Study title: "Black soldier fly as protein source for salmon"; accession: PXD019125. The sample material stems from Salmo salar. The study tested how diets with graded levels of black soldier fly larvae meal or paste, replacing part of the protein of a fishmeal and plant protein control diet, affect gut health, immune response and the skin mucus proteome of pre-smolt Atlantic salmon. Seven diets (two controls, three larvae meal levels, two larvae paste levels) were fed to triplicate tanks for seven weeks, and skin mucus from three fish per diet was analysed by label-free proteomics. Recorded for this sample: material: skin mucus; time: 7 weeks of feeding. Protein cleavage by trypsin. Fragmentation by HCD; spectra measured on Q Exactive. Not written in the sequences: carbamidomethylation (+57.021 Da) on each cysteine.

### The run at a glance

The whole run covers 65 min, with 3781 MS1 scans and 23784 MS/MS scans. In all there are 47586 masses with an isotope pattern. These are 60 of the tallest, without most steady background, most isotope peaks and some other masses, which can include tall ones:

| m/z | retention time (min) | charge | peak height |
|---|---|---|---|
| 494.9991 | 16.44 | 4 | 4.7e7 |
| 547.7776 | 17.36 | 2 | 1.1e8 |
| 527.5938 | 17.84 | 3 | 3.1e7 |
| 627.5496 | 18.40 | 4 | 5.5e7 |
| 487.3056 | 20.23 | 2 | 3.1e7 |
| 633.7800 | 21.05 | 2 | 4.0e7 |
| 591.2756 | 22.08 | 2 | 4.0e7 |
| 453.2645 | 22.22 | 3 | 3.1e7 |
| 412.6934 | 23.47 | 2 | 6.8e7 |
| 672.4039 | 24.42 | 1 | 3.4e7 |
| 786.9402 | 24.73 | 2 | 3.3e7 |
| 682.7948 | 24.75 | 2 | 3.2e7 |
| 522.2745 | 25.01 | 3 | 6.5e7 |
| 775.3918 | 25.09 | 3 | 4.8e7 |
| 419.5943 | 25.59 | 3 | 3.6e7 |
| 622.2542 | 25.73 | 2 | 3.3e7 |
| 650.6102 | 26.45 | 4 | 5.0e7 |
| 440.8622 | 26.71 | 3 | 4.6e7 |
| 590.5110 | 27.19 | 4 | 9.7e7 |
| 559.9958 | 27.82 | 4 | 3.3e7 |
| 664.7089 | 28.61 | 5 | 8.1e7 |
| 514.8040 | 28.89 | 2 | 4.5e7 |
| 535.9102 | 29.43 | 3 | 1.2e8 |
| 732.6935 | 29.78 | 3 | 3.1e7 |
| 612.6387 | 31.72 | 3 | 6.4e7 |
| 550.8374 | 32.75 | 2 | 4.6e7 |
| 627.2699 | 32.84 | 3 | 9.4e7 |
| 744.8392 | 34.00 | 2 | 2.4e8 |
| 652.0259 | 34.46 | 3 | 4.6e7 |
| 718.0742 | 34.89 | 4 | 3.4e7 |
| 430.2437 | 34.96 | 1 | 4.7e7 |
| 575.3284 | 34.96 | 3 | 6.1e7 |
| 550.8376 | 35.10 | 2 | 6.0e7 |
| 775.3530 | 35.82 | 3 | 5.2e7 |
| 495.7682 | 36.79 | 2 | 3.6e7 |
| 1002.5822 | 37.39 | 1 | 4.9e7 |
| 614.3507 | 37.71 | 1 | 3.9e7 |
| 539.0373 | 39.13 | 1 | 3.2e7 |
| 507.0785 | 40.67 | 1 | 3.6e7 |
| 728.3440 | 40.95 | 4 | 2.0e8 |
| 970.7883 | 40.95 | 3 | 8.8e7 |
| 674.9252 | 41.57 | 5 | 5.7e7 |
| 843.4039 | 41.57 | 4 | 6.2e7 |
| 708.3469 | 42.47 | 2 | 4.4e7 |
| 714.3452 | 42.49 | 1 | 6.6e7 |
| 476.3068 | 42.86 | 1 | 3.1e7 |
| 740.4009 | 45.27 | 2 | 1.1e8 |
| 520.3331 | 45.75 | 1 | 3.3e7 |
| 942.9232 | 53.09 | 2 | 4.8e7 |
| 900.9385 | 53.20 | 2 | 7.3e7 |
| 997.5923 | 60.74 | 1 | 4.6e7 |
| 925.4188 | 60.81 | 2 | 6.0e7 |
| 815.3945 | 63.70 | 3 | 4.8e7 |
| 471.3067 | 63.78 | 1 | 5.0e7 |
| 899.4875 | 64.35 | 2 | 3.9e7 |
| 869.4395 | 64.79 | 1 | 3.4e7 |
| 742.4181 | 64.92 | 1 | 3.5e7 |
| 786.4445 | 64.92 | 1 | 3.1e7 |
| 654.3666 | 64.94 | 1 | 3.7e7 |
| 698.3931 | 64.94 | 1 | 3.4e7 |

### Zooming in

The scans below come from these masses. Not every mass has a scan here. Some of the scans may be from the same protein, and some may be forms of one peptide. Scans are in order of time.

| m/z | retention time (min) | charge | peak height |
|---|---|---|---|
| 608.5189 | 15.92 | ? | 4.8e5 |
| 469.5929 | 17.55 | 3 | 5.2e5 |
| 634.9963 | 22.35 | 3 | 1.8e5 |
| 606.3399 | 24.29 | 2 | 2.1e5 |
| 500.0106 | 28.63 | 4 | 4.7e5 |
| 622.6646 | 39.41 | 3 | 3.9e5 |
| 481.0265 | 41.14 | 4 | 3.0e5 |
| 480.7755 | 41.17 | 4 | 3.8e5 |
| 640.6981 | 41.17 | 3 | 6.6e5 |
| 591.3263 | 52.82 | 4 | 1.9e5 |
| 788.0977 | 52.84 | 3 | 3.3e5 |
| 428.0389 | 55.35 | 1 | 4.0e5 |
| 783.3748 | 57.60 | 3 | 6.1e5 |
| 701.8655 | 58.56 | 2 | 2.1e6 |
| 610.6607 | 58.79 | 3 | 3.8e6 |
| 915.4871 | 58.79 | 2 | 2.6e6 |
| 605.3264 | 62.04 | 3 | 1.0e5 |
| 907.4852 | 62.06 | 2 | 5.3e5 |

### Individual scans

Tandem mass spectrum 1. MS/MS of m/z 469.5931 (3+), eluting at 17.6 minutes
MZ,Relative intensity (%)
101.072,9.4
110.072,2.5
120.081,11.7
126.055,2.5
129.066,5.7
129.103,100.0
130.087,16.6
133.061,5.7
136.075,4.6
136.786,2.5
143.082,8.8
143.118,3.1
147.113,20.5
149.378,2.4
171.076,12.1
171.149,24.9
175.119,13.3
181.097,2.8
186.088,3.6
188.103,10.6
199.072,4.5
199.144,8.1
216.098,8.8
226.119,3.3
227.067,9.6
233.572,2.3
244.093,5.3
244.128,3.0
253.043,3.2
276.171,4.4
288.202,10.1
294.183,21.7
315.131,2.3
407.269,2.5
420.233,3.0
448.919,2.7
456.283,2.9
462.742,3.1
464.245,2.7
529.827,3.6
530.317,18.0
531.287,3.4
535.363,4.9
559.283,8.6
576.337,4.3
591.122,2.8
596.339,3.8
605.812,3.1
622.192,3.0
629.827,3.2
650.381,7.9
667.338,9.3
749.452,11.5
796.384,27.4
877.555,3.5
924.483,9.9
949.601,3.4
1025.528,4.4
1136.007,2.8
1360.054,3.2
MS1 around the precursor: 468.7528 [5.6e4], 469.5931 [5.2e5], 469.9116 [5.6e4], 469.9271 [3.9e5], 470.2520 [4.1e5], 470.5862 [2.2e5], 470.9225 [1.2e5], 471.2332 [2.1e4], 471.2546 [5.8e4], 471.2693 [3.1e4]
Assigned peaks:
m/z 101.072: imm(Q)
m/z 120.081: imm(F)
m/z 129.103: y1-H2O
m/z 130.087: y1-NH3
m/z 147.113: y1
m/z 188.103: a2
m/z 199.072: b2-NH3
m/z 216.098: b2
m/z 276.171: y2-H2O
m/z 294.183: y2
m/z 315.131: int. DQA
m/z 407.269: y3
m/z 456.283: int. VDKI
m/z 529.827: y9-H2O++
m/z 530.317: y9-NH3++
m/z 535.363: y4
m/z 596.339: y10++
m/z 650.381: y5
m/z 749.452: y6
m/z 877.555: y7
Candidate sequences:
1. NTDQAKVDKIFK (0.99)
Source protein: Protein S100 (S10I, B5XFM7)
Probable co-eluting peptide: VVANTKESYELR (3+), giving y1 175.119, b2 199.144, y2 288.202, y5 667.338, y6 796.384, y7 924.483, y8 1025.528

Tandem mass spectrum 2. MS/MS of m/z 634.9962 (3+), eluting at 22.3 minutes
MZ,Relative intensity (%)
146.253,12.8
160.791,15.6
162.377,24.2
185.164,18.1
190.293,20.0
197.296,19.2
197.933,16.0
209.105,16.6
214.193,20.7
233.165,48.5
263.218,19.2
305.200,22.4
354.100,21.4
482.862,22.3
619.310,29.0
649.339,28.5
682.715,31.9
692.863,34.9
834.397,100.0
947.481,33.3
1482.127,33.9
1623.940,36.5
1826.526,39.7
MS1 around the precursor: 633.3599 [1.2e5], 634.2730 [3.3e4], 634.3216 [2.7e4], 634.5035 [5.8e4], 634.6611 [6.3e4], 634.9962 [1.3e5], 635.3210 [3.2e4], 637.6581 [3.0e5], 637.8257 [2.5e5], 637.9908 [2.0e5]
Assigned peaks:
m/z 233.165: a2
m/z 619.310: y5
m/z 692.863: y12++
m/z 834.397: y7
m/z 947.481: y8
Candidate sequences:
1. FLEQHATKLSQSRDEL picked at isotope +1 (0.90)
Source protein: Protein disulfide-isomerase A4 (LOC106590560, A0A1S3QAY5)

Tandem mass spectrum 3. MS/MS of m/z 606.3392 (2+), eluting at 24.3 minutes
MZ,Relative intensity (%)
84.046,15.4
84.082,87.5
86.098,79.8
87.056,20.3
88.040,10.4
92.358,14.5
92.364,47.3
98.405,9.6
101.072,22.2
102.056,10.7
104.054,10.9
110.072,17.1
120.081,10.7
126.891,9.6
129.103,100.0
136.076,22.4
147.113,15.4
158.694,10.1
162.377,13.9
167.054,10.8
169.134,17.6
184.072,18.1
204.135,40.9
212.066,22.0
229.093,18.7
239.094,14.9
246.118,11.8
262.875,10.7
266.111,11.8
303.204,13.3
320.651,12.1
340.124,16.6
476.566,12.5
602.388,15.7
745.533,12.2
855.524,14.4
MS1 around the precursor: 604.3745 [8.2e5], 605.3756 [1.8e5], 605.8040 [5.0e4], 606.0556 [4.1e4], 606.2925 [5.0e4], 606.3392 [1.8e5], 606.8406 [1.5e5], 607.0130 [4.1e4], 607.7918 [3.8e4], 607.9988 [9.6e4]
Assigned peaks:
m/z 84.046: imm(Q-NH3)
m/z 84.082: imm(K-NH3)
m/z 87.056: a1
m/z 101.072: imm(Q)
m/z 129.103: y1-H2O
m/z 147.113: y1
m/z 204.135: y2
m/z 212.066: b2-NH3
m/z 229.093: b2
m/z 303.204: y3
m/z 340.124: b3-NH3
m/z 602.388: y6
m/z 855.524: y9
Candidate sequences:
1. NNQGPVTVVVGK (0.90)
Source protein: Protein disulfide-isomerase A4 (LOC106590560, A0A1S3QAY5)

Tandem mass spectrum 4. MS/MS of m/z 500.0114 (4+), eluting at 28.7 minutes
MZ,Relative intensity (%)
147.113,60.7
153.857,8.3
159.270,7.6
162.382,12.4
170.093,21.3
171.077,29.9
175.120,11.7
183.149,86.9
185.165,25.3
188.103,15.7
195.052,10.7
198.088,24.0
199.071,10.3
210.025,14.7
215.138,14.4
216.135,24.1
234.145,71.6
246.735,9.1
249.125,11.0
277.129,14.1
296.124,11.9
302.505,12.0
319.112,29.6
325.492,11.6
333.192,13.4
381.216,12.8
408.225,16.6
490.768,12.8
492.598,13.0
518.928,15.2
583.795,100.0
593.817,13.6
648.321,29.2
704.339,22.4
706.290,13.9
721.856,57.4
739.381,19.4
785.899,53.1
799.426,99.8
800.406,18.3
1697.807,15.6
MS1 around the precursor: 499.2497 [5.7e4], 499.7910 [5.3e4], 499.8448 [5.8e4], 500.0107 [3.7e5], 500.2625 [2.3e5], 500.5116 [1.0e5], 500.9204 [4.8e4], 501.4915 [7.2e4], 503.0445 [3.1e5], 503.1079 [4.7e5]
Assigned peaks:
m/z 147.113: y1
m/z 188.103: a2
m/z 198.088: b2-H2O
m/z 199.071: b2-NH3
m/z 215.138: int. TI
m/z 216.135: y2-H2O
m/z 234.145: y2
m/z 296.124: b3-NH3
m/z 381.216: y3
m/z 408.225: b4-H2O
m/z 583.795: y11++
m/z 648.321: y12++
m/z 721.856: y13++
m/z 785.899: y14++
Candidate sequences:
1. QSPIKFEGGDRTIEGFSK picked at isotope +1 (0.90)
Source protein: Protein disulfide-isomerase A4 (LOC106590560, A0A1S3QAY5)

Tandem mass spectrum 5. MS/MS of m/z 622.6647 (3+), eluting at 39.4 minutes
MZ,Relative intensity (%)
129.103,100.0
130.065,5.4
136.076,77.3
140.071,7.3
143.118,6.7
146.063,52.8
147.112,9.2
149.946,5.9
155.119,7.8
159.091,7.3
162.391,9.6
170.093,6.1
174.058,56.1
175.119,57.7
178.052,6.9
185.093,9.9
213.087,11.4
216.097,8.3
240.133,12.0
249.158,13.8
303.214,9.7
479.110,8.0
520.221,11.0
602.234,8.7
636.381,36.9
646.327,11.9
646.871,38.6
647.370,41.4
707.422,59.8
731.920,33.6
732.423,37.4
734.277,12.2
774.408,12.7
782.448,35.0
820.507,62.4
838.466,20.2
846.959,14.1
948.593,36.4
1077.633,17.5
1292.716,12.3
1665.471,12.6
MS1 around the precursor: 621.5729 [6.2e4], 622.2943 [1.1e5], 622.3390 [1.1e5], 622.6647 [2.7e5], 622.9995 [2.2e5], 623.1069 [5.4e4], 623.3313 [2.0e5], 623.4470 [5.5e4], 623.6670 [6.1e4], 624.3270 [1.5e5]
Assigned peaks:
m/z 146.063: a1
m/z 174.058: b1
m/z 175.119: y1
m/z 216.097: int. SQ
m/z 303.214: y2
m/z 636.381: y5
m/z 646.871: y11++
m/z 647.370: y11++ 13C
m/z 707.422: y6
m/z 731.920: y13++
m/z 732.423: y13++ 13C
m/z 782.448: y14++
m/z 820.507: y7
m/z 838.466: y15-NH3++
m/z 846.959: y15++
m/z 948.593: y8
m/z 1077.633: y9
m/z 1292.716: y11
Candidate sequences:
1. (ac)-METGLSQEKIASFVKR (0.99)
Source protein: Bleomycin hydrolase (LOC106612652, A0A1S3SYT5)

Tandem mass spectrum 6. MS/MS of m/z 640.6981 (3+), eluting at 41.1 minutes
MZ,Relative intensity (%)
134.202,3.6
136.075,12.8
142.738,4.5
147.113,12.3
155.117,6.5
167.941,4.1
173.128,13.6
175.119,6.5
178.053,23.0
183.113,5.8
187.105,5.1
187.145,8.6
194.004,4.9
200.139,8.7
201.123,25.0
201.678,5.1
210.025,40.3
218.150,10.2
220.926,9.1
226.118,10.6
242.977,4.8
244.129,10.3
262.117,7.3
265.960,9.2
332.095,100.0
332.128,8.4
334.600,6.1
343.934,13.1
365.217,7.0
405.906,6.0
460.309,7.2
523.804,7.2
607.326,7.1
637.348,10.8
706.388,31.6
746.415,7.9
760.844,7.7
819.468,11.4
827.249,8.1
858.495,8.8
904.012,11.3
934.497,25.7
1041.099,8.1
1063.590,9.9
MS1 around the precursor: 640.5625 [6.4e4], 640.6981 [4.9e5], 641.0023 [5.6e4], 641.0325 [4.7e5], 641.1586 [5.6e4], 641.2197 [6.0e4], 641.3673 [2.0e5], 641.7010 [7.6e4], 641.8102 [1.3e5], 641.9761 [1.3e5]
Assigned peaks:
m/z 147.113: y1
m/z 173.128: a2
m/z 183.113: y3++
m/z 200.139: y2-H2O
m/z 201.123: b2
m/z 218.150: y2
m/z 365.217: y3
m/z 607.326: y5
m/z 706.388: y6
m/z 819.468: y7
m/z 858.495: b8
m/z 904.012: y16++
m/z 934.497: y8
Candidate sequences:
1. ISTDKTLVKDIVQNFAK (0.99)
Source protein: Coactosin-like protein (cotl1, A0A1S3MNM7)

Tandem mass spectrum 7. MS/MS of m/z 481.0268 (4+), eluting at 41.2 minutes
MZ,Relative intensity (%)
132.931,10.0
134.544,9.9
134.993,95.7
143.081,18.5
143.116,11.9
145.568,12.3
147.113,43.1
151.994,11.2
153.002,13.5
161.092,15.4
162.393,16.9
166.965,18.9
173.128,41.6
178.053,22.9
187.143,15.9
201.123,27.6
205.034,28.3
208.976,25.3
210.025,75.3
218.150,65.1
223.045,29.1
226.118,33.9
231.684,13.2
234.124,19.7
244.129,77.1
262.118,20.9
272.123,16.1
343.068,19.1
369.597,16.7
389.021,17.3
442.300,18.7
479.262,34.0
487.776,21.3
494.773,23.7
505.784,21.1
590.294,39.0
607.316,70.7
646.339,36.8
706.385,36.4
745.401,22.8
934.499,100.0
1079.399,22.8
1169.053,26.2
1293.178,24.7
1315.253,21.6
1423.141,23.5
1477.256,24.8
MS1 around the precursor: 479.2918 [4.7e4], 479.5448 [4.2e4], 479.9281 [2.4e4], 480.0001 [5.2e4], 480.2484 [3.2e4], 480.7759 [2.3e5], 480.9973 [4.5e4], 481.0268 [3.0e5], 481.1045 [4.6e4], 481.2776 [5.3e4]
Assigned peaks:
m/z 147.113: y1
m/z 173.128: a2
m/z 201.123: b2
m/z 218.150: y2
m/z 442.300: int. KTLV
m/z 479.262: y4
m/z 590.294: y5-NH3
m/z 607.316: y5
m/z 646.339: b6
m/z 706.385: y6
m/z 934.499: y8
Candidate sequences:
1. ISTDKTLVKDIVQNFAK picked at isotope +1 (0.99)
Source protein: Coactosin-like protein (cotl1, A0A1S3MNM7)

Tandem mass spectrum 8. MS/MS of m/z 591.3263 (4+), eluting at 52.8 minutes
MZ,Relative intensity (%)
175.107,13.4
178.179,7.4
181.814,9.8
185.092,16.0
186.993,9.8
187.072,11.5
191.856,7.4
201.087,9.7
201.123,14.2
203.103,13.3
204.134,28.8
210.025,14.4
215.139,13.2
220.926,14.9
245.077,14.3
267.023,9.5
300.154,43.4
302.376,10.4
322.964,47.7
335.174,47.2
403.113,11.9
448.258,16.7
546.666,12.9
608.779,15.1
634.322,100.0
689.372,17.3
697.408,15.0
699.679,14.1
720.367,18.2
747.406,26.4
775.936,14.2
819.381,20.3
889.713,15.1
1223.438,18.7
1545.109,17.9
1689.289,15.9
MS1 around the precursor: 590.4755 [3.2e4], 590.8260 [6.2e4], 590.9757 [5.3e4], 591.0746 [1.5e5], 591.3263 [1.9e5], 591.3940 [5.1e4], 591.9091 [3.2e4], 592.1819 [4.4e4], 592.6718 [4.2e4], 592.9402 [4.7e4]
Assigned peaks:
m/z 175.107: a2
m/z 185.092: b2-H2O
m/z 203.103: b2
m/z 204.134: y2
m/z 300.154: int. GEL
m/z 335.174: y3
m/z 448.258: y4
m/z 634.322: y6
m/z 747.406: y7
Candidate sequences:
1. TTLSKGELKDLLNAELGEIMGK picked at isotope +2 (0.90)
Source protein: Protein S100 (S10I, B5XFM7)

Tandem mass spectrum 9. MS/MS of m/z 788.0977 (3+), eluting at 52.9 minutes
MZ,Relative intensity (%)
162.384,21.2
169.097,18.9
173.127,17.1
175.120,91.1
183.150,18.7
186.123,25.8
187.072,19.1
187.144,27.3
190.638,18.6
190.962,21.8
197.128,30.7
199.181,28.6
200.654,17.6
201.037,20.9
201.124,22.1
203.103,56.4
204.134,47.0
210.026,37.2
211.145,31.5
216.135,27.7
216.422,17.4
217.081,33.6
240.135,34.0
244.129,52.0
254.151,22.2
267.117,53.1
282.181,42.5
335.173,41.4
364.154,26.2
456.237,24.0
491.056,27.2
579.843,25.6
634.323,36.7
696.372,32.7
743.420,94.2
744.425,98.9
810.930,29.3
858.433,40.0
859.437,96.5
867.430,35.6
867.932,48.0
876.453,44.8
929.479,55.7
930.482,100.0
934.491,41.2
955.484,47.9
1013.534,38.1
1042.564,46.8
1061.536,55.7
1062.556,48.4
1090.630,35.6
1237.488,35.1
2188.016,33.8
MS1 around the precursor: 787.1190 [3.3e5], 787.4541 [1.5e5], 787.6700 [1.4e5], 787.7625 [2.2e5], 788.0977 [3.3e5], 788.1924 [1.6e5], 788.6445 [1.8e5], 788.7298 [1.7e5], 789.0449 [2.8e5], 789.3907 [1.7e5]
Assigned peaks:
m/z 186.123: y2-H2O
m/z 203.103: b2
m/z 204.134: y2
m/z 335.173: y3
m/z 634.323: y6
m/z 858.433: y8-H2O
m/z 859.437: y8-NH3
m/z 876.453: y8
m/z 929.479: y9-H2O
m/z 930.482: y9-H2O 13C
m/z 1061.536: y10
Candidate sequences:
1. TTLSKGELKDLLNAELGEIMGK picked at isotope +2 (0.90)
Source protein: Protein S100 (S10I, B5XFM7)

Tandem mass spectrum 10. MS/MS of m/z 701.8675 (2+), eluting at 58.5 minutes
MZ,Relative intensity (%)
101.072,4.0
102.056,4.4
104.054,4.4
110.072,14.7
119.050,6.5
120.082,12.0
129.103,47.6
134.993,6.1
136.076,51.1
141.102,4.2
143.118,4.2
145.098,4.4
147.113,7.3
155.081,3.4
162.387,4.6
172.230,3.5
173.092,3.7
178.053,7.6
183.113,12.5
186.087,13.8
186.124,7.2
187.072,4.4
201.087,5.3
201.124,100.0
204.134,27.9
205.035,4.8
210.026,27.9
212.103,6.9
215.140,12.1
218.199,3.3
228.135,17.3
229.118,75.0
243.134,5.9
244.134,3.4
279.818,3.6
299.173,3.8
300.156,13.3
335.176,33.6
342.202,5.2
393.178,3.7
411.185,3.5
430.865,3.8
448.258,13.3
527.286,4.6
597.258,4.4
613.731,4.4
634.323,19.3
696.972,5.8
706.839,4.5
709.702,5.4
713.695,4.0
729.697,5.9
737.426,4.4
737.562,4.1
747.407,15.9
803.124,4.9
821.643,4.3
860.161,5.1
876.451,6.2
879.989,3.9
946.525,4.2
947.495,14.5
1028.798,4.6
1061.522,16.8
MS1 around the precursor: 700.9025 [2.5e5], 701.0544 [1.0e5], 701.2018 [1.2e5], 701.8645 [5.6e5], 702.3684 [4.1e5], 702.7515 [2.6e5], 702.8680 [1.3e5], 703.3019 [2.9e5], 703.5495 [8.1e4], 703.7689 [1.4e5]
Assigned peaks:
m/z 102.056: imm(E)
m/z 104.054: imm(M)
m/z 129.103: y1-H2O
m/z 147.113: y1
m/z 173.092: int. AE-CO
m/z 186.087: int. NA
m/z 186.124: y2-H2O
m/z 187.072: int. GE
m/z 201.087: int. AE
m/z 201.124: a2
m/z 204.134: y2
m/z 215.140: int. EL-CO
m/z 228.135: int. LN
m/z 229.118: b2
m/z 243.134: int. EL
m/z 299.173: int. LNA
m/z 300.156: int. ELG
m/z 335.176: y3
m/z 342.202: b3
m/z 448.258: y4
m/z 527.286: b5
m/z 634.323: y6
m/z 747.407: y7
m/z 876.451: y8
m/z 947.495: y9
m/z 1061.522: y10
Candidate sequences:
1. DLLNAELGEIMGK (0.99)
Source protein: Protein S100 (S10I, B5XFM7)

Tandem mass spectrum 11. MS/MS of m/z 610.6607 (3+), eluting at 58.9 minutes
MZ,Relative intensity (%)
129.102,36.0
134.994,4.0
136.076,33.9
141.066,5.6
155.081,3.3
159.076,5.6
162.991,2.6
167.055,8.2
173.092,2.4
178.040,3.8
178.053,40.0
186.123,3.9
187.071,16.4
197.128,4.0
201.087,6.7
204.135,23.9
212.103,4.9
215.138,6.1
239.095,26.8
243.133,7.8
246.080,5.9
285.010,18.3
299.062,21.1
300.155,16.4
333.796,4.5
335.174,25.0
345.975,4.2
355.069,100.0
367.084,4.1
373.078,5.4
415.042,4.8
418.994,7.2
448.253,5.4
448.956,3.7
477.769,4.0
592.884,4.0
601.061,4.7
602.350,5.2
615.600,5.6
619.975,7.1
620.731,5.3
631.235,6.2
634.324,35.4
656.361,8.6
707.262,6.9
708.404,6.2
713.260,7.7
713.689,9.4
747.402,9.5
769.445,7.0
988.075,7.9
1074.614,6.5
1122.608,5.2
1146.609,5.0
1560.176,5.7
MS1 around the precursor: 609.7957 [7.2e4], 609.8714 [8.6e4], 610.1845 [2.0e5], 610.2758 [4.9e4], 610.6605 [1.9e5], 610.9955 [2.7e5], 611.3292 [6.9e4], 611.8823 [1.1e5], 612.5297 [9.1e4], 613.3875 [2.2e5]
Compared with scan 10, this peptide measures about 427.24 Da heavier. Shared peaks include scan 10's y2, y3, y4, y6 and y7. Moved by the same mass: that scan's b2 to 656.361 (b6 here), b3 to 769.445 (b7 here).
Assigned peaks:
m/z 129.102: y1-H2O
m/z 159.076: a2
m/z 186.123: y2-H2O
m/z 187.071: b2
m/z 204.135: y2
m/z 300.155: b3
m/z 335.174: y3
m/z 448.253: y4
m/z 477.769: b9++
m/z 634.324: y6
m/z 656.361: b6
m/z 747.402: y7
m/z 769.445: b7
Candidate sequences:
1. GELKDLLNAELGEIMGK (0.99)
Source protein: Protein S100 (S10I, B5XFM7)

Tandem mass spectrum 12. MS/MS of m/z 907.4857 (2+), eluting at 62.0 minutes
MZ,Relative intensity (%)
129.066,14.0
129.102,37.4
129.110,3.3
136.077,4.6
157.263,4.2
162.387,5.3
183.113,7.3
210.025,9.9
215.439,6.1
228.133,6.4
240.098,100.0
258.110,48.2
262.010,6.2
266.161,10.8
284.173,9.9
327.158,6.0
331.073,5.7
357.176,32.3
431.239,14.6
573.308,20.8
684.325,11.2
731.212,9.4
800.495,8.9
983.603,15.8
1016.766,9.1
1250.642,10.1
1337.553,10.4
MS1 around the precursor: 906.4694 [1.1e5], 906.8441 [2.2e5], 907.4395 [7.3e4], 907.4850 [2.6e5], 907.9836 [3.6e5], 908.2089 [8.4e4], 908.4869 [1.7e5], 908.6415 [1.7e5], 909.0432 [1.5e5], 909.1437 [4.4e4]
Assigned peaks:
m/z 129.102: y1-H2O
m/z 228.133: int. QV
m/z 240.098: b2-H2O
m/z 258.110: b2
m/z 266.161: y2-H2O
m/z 284.173: y2
m/z 357.176: b3
m/z 431.239: y3
m/z 573.308: y5
m/z 684.325: b6
m/z 983.603: y9
Candidate sequences:
1. (ac)-SQVQQAM(ox)ALLIAAFHK (0.90)
Source protein: Protein S100 (S10I, B5XFM7)

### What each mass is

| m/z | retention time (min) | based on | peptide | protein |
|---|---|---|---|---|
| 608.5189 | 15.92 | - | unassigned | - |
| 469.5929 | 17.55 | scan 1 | NTDQAKVDKIFK | S10I |
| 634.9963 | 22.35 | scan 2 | FLEQHATKLSQSRDEL picked at isotope +1 | Protein disulfide-isomerase A4 (A0A1S3QAY5) |
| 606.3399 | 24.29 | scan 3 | NNQGPVTVVVGK | Protein disulfide-isomerase A4 (A0A1S3QAY5) |
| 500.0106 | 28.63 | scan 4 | QSPIKFEGGDRTIEGFSK picked at isotope +1 | Protein disulfide-isomerase A4 (A0A1S3QAY5) |
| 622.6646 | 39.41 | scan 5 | (ac)-METGLSQEKIASFVKR | Bleomycin hydrolase (A0A1S3SYT5) |
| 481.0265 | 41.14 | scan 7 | ISTDKTLVKDIVQNFAK picked at isotope +1 | cotl1 |
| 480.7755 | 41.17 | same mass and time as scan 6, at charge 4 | ISTDKTLVKDIVQNFAK | cotl1 |
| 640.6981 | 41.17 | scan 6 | ISTDKTLVKDIVQNFAK | cotl1 |
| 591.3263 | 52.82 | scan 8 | TTLSKGELKDLLNAELGEIMGK picked at isotope +2 | S10I |
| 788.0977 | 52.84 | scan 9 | TTLSKGELKDLLNAELGEIMGK picked at isotope +2 | S10I |
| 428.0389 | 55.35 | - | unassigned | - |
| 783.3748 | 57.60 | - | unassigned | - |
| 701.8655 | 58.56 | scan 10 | DLLNAELGEIMGK | S10I |
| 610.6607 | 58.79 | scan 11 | GELKDLLNAELGEIMGK | S10I |
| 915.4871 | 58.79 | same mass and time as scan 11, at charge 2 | GELKDLLNAELGEIMGK | S10I |
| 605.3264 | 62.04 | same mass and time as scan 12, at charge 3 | (ac)-SQVQQAM(ox)ALLIAAFHK | S10I |
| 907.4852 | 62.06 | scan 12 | (ac)-SQVQQAM(ox)ALLIAAFHK | S10I |

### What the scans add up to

- Scans 1, 8, 9, 10, 11 and 12: 5 peptides of Protein S100 (S10I, B5XFM7). These scans cover residues 2-17 and 26-59 of its 92 residues.
- Scans 2, 3 and 4: 3 peptides of Protein disulfide-isomerase A4 (LOC106590560, A0A1S3QAY5). These scans cover residues 516-527 and 606-639 of its 639 residues.